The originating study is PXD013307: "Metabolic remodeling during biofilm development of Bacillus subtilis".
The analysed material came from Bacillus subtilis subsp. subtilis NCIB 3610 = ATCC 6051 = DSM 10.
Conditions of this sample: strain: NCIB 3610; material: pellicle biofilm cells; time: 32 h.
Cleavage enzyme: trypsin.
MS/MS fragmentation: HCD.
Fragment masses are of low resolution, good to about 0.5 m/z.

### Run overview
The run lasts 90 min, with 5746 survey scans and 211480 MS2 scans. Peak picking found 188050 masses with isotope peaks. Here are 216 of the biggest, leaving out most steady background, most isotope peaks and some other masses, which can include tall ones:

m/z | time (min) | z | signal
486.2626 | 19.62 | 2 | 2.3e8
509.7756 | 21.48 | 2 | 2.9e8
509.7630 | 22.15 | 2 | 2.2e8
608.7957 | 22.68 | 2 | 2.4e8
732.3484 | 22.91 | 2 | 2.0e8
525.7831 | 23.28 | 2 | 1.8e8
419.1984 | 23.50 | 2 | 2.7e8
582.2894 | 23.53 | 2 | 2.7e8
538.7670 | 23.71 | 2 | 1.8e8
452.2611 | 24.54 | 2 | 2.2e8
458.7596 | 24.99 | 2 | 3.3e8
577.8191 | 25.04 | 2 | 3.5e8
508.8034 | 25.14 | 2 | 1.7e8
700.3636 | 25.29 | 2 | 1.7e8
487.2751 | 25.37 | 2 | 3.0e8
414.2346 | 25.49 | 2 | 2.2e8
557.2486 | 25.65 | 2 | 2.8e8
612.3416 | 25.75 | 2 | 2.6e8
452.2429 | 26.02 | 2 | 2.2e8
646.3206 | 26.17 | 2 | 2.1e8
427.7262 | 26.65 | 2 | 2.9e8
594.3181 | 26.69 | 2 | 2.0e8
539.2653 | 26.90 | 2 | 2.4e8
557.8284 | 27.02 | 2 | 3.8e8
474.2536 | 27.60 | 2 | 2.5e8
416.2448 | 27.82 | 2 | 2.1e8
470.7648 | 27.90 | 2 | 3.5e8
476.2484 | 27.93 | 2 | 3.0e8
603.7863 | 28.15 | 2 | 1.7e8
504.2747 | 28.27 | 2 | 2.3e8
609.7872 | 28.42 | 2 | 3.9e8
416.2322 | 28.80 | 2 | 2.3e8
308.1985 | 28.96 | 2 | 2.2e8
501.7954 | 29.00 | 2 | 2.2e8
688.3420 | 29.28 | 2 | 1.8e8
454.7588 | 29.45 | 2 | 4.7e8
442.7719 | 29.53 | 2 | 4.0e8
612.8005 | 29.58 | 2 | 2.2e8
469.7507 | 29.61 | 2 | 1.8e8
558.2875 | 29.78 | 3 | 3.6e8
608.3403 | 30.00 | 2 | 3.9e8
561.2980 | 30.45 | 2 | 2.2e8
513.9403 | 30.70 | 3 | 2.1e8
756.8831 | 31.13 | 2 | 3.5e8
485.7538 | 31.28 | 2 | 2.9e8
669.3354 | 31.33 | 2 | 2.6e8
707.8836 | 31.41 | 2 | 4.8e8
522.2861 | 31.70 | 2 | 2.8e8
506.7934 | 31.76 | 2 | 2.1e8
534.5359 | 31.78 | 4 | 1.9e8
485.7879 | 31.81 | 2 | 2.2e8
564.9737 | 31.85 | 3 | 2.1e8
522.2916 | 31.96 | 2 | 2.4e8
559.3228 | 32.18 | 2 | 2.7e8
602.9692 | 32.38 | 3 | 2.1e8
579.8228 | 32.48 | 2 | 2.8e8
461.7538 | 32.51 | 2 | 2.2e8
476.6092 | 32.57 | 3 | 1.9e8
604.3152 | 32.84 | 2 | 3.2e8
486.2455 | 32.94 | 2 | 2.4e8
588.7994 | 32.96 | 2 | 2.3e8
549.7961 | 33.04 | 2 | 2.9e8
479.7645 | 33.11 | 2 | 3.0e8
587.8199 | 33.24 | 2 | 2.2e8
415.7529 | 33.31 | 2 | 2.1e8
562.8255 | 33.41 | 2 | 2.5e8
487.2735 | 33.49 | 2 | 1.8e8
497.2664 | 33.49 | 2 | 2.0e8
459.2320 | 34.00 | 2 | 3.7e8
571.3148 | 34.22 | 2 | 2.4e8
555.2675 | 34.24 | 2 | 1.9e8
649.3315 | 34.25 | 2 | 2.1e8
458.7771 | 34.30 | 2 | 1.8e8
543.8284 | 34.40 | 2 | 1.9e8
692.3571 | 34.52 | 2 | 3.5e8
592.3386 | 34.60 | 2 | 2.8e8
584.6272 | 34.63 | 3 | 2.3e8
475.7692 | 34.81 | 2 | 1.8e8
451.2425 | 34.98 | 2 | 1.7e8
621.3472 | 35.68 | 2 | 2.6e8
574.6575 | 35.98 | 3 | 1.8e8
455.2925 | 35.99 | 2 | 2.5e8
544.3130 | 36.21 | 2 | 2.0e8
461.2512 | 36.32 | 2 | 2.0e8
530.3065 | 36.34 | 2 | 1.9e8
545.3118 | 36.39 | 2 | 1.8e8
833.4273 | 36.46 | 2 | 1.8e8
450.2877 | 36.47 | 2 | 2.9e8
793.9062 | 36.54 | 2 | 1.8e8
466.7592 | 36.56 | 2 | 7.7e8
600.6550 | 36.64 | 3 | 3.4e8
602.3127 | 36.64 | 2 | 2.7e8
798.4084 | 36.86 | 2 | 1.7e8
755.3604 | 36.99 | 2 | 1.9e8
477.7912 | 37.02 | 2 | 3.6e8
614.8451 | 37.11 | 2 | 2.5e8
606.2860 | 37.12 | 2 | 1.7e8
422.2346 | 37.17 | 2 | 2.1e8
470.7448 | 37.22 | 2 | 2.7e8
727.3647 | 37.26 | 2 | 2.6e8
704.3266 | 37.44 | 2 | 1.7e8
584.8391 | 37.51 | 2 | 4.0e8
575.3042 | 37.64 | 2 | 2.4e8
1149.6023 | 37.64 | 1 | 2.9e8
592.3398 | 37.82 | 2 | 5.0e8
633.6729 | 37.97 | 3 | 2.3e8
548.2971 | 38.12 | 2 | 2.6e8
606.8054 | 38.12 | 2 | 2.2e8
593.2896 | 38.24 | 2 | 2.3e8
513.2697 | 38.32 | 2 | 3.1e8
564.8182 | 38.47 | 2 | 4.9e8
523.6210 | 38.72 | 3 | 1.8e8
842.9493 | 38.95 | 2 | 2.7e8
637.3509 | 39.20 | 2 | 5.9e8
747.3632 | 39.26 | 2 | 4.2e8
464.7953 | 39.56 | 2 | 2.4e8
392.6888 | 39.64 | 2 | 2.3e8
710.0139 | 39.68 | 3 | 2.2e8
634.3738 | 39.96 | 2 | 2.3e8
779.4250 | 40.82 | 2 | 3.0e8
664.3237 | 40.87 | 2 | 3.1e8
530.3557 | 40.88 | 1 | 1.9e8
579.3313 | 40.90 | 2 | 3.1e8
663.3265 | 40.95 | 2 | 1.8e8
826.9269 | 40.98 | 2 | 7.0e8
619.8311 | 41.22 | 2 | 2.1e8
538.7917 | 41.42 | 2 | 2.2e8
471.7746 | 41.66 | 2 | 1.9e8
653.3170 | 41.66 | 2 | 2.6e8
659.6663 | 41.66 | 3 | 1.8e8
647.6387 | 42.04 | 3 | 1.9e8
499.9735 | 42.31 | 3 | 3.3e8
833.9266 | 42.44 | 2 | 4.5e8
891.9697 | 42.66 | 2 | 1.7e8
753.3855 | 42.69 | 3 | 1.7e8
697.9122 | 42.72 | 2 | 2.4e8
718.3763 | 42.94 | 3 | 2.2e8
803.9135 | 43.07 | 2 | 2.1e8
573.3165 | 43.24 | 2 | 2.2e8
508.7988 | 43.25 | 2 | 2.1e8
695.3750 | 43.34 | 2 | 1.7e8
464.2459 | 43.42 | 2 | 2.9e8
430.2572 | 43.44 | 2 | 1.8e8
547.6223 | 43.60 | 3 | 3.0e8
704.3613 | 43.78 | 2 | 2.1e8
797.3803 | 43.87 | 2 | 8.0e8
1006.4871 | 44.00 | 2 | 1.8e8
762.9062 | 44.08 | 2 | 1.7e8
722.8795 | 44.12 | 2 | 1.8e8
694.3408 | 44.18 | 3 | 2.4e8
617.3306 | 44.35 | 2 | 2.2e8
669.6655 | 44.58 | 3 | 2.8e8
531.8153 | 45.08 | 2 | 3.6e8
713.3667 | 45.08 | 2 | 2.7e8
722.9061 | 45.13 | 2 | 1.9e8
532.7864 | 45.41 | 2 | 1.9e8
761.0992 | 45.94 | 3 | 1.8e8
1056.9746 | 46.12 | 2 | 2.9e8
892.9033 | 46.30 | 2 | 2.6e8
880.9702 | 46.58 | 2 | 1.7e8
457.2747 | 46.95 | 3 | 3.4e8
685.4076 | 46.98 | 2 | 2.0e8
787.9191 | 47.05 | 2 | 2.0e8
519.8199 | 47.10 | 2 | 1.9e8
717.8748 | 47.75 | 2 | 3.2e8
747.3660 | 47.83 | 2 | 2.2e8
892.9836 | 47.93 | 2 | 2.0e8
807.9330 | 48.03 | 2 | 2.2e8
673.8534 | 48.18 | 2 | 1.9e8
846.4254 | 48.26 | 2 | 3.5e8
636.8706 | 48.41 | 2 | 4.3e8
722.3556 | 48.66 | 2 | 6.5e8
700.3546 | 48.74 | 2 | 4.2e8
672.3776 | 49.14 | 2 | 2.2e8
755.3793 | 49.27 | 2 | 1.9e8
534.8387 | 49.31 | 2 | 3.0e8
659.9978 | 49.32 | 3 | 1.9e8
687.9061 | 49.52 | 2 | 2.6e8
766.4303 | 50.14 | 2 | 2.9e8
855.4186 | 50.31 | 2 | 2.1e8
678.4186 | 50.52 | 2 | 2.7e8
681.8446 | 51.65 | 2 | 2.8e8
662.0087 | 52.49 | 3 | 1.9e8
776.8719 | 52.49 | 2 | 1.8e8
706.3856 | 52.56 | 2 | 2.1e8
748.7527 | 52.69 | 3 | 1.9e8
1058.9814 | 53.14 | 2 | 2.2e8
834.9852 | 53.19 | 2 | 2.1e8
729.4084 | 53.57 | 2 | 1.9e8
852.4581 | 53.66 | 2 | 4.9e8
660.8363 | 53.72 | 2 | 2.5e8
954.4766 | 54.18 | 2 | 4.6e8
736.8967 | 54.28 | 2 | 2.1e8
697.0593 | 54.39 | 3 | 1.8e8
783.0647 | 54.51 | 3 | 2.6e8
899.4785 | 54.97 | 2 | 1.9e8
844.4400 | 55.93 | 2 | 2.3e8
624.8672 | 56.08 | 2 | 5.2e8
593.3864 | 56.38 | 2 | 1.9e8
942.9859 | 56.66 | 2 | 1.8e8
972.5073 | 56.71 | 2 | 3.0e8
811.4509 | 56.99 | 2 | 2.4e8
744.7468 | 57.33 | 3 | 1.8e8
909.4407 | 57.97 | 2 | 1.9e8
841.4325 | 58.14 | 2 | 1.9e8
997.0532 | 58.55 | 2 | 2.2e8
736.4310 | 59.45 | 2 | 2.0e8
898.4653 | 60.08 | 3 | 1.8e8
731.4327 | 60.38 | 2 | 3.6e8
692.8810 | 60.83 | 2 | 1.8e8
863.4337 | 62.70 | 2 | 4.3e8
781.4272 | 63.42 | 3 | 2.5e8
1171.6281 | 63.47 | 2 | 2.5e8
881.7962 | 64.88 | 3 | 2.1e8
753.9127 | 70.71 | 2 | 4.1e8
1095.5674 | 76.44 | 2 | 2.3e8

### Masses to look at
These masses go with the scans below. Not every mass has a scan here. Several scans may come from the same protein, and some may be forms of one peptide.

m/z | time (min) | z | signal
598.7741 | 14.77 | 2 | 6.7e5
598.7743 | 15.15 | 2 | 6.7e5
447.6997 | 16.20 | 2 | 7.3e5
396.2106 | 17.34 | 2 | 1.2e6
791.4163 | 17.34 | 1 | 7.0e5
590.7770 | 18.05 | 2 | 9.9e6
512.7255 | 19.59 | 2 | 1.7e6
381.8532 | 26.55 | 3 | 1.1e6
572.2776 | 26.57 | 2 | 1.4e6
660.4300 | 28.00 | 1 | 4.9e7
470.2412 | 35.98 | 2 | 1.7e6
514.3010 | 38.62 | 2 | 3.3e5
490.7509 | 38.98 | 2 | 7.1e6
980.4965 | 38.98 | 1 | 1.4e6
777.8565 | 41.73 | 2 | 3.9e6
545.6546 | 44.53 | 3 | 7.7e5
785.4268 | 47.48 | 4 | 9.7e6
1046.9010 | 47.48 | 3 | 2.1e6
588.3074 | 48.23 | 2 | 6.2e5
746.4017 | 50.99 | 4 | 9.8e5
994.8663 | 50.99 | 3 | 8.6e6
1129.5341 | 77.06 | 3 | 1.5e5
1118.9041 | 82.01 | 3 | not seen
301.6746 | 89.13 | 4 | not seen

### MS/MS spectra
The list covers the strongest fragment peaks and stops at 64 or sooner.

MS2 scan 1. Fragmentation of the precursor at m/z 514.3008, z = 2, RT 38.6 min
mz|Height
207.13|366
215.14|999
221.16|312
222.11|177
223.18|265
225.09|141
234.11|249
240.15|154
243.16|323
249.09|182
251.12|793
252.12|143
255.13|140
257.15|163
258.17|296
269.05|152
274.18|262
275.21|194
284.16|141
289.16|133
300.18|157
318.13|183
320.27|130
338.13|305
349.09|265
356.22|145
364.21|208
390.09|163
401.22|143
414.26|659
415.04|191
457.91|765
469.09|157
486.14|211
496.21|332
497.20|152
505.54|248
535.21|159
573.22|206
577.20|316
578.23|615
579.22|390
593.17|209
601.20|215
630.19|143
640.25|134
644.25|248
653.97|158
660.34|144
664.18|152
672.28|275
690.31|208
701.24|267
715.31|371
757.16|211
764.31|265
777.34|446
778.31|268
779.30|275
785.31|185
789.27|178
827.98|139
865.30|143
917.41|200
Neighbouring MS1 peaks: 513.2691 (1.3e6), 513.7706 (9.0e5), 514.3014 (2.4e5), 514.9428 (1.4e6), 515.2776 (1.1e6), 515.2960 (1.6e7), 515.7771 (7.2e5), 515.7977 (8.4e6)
Fragment ions: a(2) = 223.18, b(2) = 251.12, y(2)-H2O = 257.15, y(2)-NH3 = 258.17, b(3) = 364.21, y(7)++ = 457.91, p-H2O++ = 505.54, y(4) = 535.21, b(5) = 640.25, y(5) = 664.18, y(6) = 777.34, y(6) 13C = 778.31
Peptide: LHLEFLQK (confidence 99%)
From: Uncharacterized protein YwqB (ywqB, P96714)

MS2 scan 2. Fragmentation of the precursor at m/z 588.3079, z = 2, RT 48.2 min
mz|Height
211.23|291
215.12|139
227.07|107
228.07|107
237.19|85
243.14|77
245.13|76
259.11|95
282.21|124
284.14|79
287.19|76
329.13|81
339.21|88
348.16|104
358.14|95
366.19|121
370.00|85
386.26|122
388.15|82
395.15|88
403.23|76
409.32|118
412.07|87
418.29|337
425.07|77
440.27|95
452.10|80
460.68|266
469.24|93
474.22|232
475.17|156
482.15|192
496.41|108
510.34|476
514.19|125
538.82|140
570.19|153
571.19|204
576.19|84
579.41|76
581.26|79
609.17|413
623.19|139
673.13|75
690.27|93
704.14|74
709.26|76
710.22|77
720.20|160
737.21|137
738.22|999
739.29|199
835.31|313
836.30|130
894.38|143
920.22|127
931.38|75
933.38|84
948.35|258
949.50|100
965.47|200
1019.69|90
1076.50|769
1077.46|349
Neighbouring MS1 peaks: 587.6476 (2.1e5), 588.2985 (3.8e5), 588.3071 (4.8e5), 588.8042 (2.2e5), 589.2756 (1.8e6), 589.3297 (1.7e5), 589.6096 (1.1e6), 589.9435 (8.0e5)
Fragment ions: -
Peptide: unidentified

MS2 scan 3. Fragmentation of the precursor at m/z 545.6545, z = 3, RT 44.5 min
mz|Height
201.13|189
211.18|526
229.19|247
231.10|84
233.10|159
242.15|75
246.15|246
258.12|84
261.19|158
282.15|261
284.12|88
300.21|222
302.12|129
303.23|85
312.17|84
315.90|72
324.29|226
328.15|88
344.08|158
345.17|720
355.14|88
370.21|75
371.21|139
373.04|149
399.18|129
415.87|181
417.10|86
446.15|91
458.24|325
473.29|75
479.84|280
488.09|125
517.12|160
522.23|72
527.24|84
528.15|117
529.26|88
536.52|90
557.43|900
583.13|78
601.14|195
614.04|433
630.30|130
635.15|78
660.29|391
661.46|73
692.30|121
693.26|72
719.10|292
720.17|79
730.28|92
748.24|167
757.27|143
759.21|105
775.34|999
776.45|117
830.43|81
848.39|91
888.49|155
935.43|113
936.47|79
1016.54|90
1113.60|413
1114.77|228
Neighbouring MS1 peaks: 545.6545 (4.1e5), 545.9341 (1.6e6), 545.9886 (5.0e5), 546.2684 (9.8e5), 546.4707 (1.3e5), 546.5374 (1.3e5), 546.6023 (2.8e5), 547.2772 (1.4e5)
Fragment ions: y(5)++ = 315.90, y(3)-NH3 = 399.18, y(7)++ = 415.87, b(5) = 522.23, y(10)++ = 557.43, y(11)++ = 614.04, y(5) = 630.30, y(13)++ = 719.10, y(7) = 830.43, y(9) = 1016.54, y(10) = 1113.60, y(10) 13C = 1114.77
Peptide: PTPLLPGEAETILKR (confidence 99%)
From: Transcription termination/antitermination protein NusG (nusG, Q06795)

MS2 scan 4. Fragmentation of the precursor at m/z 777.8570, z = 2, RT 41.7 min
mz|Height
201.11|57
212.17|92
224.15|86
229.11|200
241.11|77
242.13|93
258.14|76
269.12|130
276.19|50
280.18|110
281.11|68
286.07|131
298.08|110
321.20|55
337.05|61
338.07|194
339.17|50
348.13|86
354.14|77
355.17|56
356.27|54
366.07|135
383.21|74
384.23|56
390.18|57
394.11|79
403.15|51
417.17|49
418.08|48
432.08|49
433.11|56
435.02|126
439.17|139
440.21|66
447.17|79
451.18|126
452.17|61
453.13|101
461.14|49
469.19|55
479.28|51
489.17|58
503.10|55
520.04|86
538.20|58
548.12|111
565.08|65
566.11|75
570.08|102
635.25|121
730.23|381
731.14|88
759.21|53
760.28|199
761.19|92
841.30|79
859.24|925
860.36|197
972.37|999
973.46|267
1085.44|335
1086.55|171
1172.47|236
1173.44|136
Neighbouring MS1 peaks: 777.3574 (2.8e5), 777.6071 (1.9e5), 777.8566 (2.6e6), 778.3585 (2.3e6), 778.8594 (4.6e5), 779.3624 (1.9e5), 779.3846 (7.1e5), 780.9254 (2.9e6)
Fragment ions: a(3) = 201.11, b(3) = 229.11, a(4) = 258.14, b(4)-NH3 = 269.12, b(4) = 286.07, y(2) = 338.07, b(5)-NH3 = 366.07, b(5) = 383.21, y(3) = 439.17, b(6)-NH3 = 453.13, b(7)-NH3 = 566.11, y(4) = 570.08, y(10)++ = 635.25, y(5) = 730.23, y(5) 13C = 731.14, y(6)-H2O = 841.30, y(6) = 859.24, y(6) 13C = 860.36, y(7) = 972.37, y(7) 13C = 973.46, y(8) = 1085.44, y(8) 13C = 1086.55, y(9) = 1172.47, y(9) 13C = 1173.44
Peptide: NGGGPSLIEC(+57.02)MTYR (confidence 99%)
From: Acetoin:2,6-dichlorophenolindophenol oxidoreductase subunit alpha (acoA, O31404)

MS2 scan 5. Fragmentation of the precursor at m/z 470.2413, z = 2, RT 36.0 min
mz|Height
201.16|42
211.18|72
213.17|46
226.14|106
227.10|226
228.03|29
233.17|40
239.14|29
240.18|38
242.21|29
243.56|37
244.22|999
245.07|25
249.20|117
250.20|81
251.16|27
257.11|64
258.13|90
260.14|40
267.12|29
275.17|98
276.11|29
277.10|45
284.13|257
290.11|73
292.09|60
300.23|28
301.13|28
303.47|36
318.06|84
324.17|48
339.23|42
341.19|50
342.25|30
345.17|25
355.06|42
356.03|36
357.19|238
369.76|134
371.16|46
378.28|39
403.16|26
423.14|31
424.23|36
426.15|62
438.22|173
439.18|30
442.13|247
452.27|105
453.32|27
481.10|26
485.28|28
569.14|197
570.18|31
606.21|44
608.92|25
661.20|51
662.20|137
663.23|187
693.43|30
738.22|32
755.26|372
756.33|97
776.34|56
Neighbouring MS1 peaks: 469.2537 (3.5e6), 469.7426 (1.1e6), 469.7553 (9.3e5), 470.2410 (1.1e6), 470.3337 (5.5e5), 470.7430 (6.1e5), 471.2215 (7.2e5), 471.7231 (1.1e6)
Fragment ions: y(2)-H2O = 257.11, y(2)-NH3 = 258.13, y(2) = 275.17, b(3) = 371.16, y(3) = 438.22, y(3) 13C = 439.18, y(4) = 569.14, y(4) 13C = 570.18, y(5) = 755.26, y(5) 13C = 756.33, b(6)-NH3 = 776.34
Peptide: ALWMYQK (confidence 75%)
From: Acetoin:2,6-dichlorophenolindophenol oxidoreductase subunit alpha (acoA, O31404), if the peptide is right

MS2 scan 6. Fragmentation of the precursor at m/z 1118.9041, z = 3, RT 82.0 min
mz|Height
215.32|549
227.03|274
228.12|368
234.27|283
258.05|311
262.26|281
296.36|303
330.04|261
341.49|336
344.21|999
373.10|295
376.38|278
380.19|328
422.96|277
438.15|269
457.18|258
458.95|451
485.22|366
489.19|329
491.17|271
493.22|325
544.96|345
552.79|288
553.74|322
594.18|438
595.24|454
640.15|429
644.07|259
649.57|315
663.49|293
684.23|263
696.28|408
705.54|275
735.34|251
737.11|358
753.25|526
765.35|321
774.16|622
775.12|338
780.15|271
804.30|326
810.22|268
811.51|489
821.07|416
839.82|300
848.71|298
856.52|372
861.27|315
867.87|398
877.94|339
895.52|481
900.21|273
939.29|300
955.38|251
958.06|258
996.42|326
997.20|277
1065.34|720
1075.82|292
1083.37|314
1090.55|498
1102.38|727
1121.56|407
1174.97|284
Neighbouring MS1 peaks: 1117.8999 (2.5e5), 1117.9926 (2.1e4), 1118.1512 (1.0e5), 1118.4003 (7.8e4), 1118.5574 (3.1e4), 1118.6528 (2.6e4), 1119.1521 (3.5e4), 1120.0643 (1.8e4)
Fragment ions: -
Peptide: unidentified

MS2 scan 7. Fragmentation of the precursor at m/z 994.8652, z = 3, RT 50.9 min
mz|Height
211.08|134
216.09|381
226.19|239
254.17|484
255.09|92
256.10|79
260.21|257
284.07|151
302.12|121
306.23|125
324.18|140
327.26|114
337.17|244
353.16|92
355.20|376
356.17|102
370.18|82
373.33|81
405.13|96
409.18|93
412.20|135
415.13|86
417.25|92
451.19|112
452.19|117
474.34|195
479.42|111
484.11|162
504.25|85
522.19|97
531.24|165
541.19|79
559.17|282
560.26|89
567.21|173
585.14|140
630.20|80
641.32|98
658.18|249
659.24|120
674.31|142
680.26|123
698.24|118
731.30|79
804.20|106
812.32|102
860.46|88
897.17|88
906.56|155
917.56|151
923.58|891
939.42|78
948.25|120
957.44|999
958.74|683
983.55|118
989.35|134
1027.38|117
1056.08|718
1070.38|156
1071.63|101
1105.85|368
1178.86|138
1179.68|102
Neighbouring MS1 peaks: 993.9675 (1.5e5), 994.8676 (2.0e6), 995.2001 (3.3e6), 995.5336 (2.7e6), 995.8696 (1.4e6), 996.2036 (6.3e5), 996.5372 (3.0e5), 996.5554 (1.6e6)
Fragment ions: b(2) = 216.09, y(2) = 260.21, y(5)++ = 302.12, y(3)-H2O = 355.20, b(4) = 370.18, y(3) = 373.33, b(5)-H2O = 451.19, b(5)-NH3 = 452.19, y(4) = 474.34, y(9)++ = 479.42, y(6) = 674.31, y(15)++ = 804.20, y(8) = 860.46, y(29)+++ = 923.58, y(19)++ or b(21)-H2O++ = 948.25, y(9) = 957.44, y(20)++ = 983.55, y(24)++ = 1178.86
Peptide: NTPGVTGFVGSAGSGSKPTPLLPGEAETILK (confidence 99%)
From: Transcription termination/antitermination protein NusG (nusG, Q06795)

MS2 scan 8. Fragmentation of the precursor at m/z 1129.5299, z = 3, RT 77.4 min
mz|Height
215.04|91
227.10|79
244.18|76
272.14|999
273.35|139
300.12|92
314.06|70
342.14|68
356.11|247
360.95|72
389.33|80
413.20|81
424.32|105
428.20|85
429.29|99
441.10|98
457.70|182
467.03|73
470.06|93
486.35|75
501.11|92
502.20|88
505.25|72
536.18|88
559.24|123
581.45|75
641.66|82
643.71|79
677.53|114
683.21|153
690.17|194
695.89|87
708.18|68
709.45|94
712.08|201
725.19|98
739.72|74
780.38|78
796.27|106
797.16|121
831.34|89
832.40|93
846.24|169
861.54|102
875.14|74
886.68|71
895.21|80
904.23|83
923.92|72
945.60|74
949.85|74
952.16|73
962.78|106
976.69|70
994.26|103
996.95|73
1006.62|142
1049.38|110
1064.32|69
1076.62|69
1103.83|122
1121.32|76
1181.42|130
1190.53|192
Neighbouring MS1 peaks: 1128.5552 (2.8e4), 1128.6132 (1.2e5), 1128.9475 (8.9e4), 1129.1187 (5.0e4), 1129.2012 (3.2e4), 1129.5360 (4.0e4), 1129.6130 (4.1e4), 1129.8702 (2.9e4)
Fragment ions: -
Peptide: unidentified

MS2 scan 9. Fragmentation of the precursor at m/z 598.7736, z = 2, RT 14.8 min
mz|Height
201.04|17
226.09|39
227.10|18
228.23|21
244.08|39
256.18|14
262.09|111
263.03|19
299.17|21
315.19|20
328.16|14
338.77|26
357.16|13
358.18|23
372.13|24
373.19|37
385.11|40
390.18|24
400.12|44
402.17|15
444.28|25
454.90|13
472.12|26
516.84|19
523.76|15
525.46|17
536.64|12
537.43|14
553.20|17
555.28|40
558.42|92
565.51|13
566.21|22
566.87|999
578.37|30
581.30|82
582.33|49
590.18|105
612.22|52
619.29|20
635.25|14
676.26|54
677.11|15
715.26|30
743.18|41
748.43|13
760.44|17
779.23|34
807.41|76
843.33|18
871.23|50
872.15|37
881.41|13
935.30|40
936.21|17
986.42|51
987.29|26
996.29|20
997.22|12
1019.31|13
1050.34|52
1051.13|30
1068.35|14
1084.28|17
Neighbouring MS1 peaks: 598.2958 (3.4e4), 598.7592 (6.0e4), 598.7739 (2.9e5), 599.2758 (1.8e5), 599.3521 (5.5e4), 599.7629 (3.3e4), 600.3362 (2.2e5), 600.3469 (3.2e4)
Fragment ions: a(2) = 228.23, y(2)-H2O = 244.08, y(2) = 262.09, y(3)-H2O = 372.13, y(3)-NH3 = 373.19, b(3) = 385.11, y(3) = 390.18, a(4) = 444.28, b(4) = 472.12, y(5) = 578.37, b(5) = 619.29, b(6) = 676.26, b(6) 13C = 677.11, b(7) = 807.41, b(8) = 935.30, b(8) 13C = 936.21, b(9) = 1050.34
Peptide: RVESM(+15.99)GMQDK (confidence 99%)
From: Transcription termination/antitermination protein NusG (nusG, Q06795)

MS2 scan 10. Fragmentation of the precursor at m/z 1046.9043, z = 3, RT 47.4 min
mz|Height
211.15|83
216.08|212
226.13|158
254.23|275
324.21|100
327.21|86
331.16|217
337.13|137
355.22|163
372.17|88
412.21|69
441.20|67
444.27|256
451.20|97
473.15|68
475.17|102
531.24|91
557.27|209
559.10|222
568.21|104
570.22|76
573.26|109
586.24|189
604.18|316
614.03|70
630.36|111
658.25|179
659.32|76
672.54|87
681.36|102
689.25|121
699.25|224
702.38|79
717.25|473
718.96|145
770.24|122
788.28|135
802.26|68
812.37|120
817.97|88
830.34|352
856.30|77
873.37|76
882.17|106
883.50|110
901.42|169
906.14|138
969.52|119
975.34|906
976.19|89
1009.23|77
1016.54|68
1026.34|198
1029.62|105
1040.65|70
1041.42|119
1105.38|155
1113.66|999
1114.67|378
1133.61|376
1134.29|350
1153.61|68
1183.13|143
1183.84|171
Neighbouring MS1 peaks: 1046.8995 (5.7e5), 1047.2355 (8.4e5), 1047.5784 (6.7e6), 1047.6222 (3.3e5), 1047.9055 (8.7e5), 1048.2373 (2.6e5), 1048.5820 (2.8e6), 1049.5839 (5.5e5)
Against scan 7, the neutral mass is about 156.12 Da heavier. Shared peaks include that scan's b(2). Shifted by that mass, divided by the ion's charge: that scan's y(4) to 630.36 (y(5) here), y(6) to 830.34 (y(7) here), y(8) to 1016.54 (y(9) here), y(9) to 1113.66 (y(10) here), y(9)++ to 557.27 (y(10)++ here).
Fragment ions: b(2) = 216.08, a(5) = 441.20, b(5)-H2O = 451.20, y(10)++ = 557.27, b(6) = 570.22, y(11)++ = 614.03, y(5) = 630.36, b(16)++ = 689.25, y(13)++ = 718.96, y(15)++ = 817.97, y(7) = 830.34, b(9)-NH3 = 856.30, b(9) = 873.37, y(16)++ = 882.17, y(30)+++ = 975.34, y(31)+++ = 1009.23, y(9) = 1016.54, y(20)++ = 1026.34, y(22)++ = 1105.38, y(10) = 1113.66, y(10) 13C = 1114.67, y(23)++ = 1133.61, y(24)++ = 1183.13
Peptide: NTPGVTGFVGSAGSGSKPTPLLPGEAETILKR (confidence 90%)
From: Transcription termination/antitermination protein NusG (nusG, Q06795)

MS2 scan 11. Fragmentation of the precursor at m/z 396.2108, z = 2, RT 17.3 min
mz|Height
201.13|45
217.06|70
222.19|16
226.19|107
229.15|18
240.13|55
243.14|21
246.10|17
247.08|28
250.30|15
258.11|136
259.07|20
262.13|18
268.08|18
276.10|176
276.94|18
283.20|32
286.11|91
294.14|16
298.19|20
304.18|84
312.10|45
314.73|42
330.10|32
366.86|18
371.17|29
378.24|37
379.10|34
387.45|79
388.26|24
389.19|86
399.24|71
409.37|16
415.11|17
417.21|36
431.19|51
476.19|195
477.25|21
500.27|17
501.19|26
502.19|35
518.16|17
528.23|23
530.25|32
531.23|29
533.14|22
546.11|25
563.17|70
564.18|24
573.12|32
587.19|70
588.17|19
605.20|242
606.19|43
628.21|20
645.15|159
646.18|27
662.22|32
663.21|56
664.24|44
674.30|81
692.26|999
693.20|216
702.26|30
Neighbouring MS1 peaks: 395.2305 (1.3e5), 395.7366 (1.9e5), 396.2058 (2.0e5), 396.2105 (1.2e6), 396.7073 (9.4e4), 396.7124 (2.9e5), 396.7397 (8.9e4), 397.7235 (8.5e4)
Fragment ions: y(2)-H2O = 258.11, y(2) = 276.10, y(3)-H2O = 371.17, y(3) = 389.19, y(4) = 476.19, y(4) 13C = 477.25, y(5)-H2O = 587.19, y(5) = 605.20, y(5) 13C = 606.19, b(6) = 645.15, b(6) 13C = 646.18, y(6)-H2O = 674.30, y(6) = 692.26, y(6) 13C = 693.20
Peptide: VSESIEK (confidence 98%)
From: Acetoin:2,6-dichlorophenolindophenol oxidoreductase subunit alpha (acoA, O31404)

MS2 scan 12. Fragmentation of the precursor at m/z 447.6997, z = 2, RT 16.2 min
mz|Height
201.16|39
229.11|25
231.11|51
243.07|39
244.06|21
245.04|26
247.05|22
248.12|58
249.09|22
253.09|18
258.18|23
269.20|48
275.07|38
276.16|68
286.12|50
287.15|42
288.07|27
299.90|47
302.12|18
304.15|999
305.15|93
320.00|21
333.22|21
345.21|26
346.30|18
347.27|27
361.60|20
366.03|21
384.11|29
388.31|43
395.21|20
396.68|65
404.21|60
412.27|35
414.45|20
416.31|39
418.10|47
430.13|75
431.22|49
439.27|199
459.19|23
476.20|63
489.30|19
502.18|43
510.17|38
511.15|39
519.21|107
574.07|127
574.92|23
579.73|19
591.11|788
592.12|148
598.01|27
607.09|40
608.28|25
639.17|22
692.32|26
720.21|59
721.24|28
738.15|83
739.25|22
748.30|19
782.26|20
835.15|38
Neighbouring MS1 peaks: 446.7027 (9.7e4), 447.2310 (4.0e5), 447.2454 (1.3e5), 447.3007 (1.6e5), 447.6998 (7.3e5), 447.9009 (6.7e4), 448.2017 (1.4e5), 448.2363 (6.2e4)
Fragment ions: y(2)-H2O = 286.12, y(2) = 304.15, b(3) = 345.21, b(4)-NH3 = 459.19, b(4) = 476.20, b(5)-NH3 = 574.07, b(5)-NH3 13C = 574.92, b(5) = 591.11, b(5) 13C = 592.12, y(5) = 607.09, y(6) = 738.15, y(6) 13C = 739.25
Peptide: RMGMDER (confidence 95%)
From: Transcription termination/antitermination protein NusG (nusG, Q06795)

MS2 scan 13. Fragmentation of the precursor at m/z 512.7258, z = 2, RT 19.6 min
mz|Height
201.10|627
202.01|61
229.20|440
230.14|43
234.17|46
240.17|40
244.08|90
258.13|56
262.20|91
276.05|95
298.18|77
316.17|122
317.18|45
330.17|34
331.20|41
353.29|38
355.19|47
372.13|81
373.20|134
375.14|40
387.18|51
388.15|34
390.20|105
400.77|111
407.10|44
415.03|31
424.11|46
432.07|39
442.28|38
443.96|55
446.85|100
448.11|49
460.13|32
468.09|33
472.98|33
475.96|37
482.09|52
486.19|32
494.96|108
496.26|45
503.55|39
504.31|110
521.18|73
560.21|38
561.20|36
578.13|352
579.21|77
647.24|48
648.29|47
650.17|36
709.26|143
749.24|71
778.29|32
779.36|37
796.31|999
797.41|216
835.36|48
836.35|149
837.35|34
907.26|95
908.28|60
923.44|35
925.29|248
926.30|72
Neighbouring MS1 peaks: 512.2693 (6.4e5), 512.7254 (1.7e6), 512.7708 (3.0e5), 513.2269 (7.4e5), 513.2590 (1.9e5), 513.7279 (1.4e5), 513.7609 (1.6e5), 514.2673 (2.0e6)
Compared with scan 9, the neutral mass is about 172.10 Da lighter. Shared peaks include scan 9's y(2), y(3) and y(5).
Fragment ions: a(2) = 201.10, b(2) = 229.20, y(2)-H2O = 244.08, y(2) = 262.20, b(3)-H2O = 298.18, b(3) = 316.17, y(3)-H2O = 372.13, y(3)-NH3 = 373.20, y(3) = 390.20, b(5)-H2O = 486.19, y(4) = 521.18, y(5)-H2O = 560.21, y(5) = 578.13, y(5) 13C = 579.21, y(6) = 709.26, y(7)-H2O = 778.29, y(7)-NH3 = 779.36, y(7) = 796.31, y(7) 13C = 797.41, y(8)-H2O = 907.26, y(8) = 925.29, y(8) 13C = 926.30
Peptide: VESMGMQDK (confidence 99%)
From: Transcription termination/antitermination protein NusG (nusG, Q06795)

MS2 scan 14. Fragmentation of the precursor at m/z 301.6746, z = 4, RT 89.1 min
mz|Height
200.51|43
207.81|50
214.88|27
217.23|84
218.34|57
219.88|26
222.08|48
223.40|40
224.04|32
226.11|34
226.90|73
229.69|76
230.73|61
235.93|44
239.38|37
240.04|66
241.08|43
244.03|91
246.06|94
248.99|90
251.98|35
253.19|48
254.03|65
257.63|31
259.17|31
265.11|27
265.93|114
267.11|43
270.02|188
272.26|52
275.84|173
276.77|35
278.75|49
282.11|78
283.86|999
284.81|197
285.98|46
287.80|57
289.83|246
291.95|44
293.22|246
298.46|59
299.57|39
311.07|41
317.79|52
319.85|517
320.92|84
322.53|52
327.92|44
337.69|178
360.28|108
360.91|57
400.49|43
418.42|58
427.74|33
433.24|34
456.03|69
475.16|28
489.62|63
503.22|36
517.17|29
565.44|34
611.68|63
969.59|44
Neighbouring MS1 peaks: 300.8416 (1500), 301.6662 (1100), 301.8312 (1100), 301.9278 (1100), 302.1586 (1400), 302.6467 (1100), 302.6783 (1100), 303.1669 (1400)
Fragment ions: -
Peptide: no peptide assigned

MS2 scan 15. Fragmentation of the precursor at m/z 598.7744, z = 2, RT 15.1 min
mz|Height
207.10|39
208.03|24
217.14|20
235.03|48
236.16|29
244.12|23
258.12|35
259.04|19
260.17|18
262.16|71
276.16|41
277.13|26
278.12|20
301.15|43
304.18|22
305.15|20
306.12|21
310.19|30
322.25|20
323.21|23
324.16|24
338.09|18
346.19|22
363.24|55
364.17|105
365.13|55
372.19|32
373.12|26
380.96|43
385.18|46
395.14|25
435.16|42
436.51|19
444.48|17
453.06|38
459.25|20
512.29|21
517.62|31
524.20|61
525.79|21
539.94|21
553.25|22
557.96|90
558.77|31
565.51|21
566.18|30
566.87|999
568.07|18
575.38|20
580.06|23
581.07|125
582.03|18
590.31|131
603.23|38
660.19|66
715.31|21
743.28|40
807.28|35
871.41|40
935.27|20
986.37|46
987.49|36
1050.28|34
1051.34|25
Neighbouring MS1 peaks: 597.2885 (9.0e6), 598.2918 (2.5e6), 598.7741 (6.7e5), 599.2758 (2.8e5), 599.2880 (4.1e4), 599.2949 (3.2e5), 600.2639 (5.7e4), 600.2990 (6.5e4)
Same precursor as scan 9 and at about the same time. A modification may sit on another residue here, which would move the fragments between the two sites. Recurring here: scan 9's b(3), b(7), b(8), b(9) and y(2).
Fragment ions: y(2)-H2O = 244.12, y(2) = 262.16, y(3)-H2O = 372.19, b(3) = 385.18, b(5) = 603.23, b(6) = 660.19, b(7) = 807.28, b(8) = 935.27, b(9) = 1050.28, b(9) 13C = 1051.34
Peptide: RVESMGM(+15.99)QDK (confidence 85%) / RVESM(+15.99)GMQDK (confidence 15%)
Same sequence; the site is what is uncertain.
From: Transcription termination/antitermination protein NusG (nusG, Q06795)

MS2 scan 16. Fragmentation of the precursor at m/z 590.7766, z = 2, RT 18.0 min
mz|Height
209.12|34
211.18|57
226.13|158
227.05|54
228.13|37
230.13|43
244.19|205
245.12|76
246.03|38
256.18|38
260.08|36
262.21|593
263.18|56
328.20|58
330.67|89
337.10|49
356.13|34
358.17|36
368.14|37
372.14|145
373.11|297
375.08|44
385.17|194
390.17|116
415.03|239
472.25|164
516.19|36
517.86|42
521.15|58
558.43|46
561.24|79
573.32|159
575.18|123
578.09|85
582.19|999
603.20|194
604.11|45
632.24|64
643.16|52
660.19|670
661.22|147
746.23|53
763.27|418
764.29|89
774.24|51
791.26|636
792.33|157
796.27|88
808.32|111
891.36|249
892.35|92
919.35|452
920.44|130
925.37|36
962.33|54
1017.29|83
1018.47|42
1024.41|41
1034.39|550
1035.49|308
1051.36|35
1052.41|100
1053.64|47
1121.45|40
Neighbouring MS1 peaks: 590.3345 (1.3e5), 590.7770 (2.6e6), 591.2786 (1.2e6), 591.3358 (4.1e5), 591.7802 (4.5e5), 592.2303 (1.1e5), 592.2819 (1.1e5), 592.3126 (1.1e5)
Compared with scan 9, this peptide measures about 15.99 Da lighter. The peaks in common include that scan's b(3), b(4), y(2), y(3) and y(5). Moved by the same mass: that scan's b(5) to 603.20, b(6) to 660.19, b(7) to 791.26, b(8) to 919.35, b(9) to 1034.39.
Fragment ions: b(2) = 256.18, y(2) = 262.21, b(6)++ = 330.67, b(3)-NH3 = 368.14, y(3)-H2O = 372.14, y(3)-NH3 = 373.11, b(3) = 385.17, y(3) = 390.17, b(4) = 472.25, y(4) = 521.15, y(5)-NH3 = 561.24, y(5) = 578.09, p-H2O++ = 582.19, b(5) = 603.20, b(5) 13C = 604.11, a(6) = 632.24, b(6)-NH3 = 643.16, b(6) = 660.19, b(6) 13C = 661.22, b(7)-NH3 = 774.24, b(7) = 791.26, b(7) 13C = 792.33, y(7) = 796.27, a(8) = 891.36, b(8) = 919.35, b(8) 13C = 920.44, y(8) = 925.37, b(9)-NH3 = 1017.29, b(9)-NH3 13C = 1018.47, y(9) = 1024.41, b(9) = 1034.39, b(9) 13C = 1035.49
Peptide: RVESMGMQDK (confidence 99%)
From: Transcription termination/antitermination protein NusG (nusG, Q06795)

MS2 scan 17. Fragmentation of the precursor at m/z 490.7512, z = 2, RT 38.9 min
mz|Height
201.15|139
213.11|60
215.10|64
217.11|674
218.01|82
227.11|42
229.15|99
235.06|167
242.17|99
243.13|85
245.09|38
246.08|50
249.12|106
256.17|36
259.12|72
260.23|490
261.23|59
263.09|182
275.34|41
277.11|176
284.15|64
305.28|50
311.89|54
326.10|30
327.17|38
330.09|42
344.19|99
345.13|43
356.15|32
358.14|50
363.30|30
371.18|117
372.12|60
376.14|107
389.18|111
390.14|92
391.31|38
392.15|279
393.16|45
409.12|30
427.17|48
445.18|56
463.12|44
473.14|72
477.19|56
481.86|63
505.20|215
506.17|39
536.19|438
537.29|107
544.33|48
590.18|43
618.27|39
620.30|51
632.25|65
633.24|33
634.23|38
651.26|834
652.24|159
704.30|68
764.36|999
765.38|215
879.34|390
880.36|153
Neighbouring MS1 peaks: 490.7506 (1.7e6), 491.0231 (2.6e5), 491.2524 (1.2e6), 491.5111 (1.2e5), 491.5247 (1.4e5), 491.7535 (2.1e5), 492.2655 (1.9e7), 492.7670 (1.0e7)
Fragment ions: b(2) = 217.11, y(2)-H2O = 242.17, y(2) = 260.23, b(3) = 330.09, y(3)-H2O = 371.18, y(3) = 389.18, b(4)-H2O = 427.17, b(4) = 445.18, y(4) = 536.19, y(4) 13C = 537.29, y(5)-NH3 = 634.23, y(5) = 651.26, y(5) 13C = 652.24, y(6) = 764.36, y(6) 13C = 765.38, y(7) = 879.34, y(7) 13C = 880.36
Peptide: TDIDFELK (confidence 99%)
From: Transcription termination/antitermination protein NusG (nusG, Q06795)

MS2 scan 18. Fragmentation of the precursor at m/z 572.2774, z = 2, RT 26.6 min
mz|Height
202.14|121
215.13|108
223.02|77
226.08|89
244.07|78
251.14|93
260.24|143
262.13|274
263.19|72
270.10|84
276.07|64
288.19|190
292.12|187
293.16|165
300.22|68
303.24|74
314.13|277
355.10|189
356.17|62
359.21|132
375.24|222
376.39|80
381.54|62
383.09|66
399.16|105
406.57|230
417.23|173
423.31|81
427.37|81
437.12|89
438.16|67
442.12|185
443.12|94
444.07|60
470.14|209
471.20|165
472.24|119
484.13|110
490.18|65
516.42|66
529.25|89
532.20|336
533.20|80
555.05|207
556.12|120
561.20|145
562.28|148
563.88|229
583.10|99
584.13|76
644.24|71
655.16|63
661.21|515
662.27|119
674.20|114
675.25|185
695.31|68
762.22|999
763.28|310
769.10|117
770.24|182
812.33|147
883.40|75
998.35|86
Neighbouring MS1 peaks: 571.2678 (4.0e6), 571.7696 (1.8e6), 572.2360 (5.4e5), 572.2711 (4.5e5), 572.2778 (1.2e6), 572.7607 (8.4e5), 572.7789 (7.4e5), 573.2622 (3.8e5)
Fragment ions: b(3) = 202.14, y(2)-H2O = 244.07, y(2) = 262.13, y(3) = 375.24, y(3) 13C = 376.39, b(5) = 470.14, y(4) = 490.18, y(5) = 561.20, b(6) = 583.10, y(6) = 674.20
Peptide: GGSMHIADLDK (confidence 99%)
From: Acetoin:2,6-dichlorophenolindophenol oxidoreductase subunit alpha (acoA, O31404)

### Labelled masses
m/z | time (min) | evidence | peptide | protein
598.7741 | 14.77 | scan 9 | RVESM(+15.99)GMQDK | nusG
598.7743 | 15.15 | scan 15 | RVESMGM(+15.99)QDK (site uncertain) | nusG
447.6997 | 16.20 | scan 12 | RMGMDER | nusG
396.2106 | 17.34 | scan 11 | VSESIEK | acoA
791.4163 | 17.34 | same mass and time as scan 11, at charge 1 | VSESIEK | acoA
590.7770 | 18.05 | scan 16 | RVESMGMQDK | nusG
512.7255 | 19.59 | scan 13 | VESMGMQDK | nusG
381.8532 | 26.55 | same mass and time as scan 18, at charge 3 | GGSMHIADLDK | acoA
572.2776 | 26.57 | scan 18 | GGSMHIADLDK | acoA
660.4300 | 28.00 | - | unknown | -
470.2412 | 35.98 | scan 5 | ALWMYQK (uncertain) | acoA, if the peptide is right
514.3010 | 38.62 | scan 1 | LHLEFLQK | ywqB
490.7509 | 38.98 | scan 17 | TDIDFELK | nusG
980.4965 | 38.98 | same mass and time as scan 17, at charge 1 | TDIDFELK | nusG
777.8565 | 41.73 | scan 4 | NGGGPSLIEC(+57.02)MTYR | acoA
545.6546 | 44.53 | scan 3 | PTPLLPGEAETILKR | nusG
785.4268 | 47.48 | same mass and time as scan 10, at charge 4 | NTPGVTGFVGSAGSGSKPTPLLPGEAETILKR | nusG
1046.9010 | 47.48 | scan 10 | NTPGVTGFVGSAGSGSKPTPLLPGEAETILKR | nusG
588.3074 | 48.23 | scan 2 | unknown | -
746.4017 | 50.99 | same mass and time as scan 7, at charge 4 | NTPGVTGFVGSAGSGSKPTPLLPGEAETILK | nusG
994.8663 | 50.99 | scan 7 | NTPGVTGFVGSAGSGSKPTPLLPGEAETILK | nusG
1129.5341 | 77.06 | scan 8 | unknown | -
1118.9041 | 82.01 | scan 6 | unknown | -
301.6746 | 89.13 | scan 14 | unknown | -

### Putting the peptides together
- Scans 3, 7, 9, 10, 12, 13, 15, 16 and 17: 7 peptides of Transcription termination/antitermination protein NusG (nusG, Q06795). These scans cover residues 25-34, 81-118 and 120-127 of its 177 residues.
- Scans 4, 11 and 18: 3 peptides of Acetoin:2,6-dichlorophenolindophenol oxidoreductase subunit alpha (acoA, O31404). These scans cover residues 105-115, 234-247 and 298-304 of its 333 residues. Scan 5 may belong here too.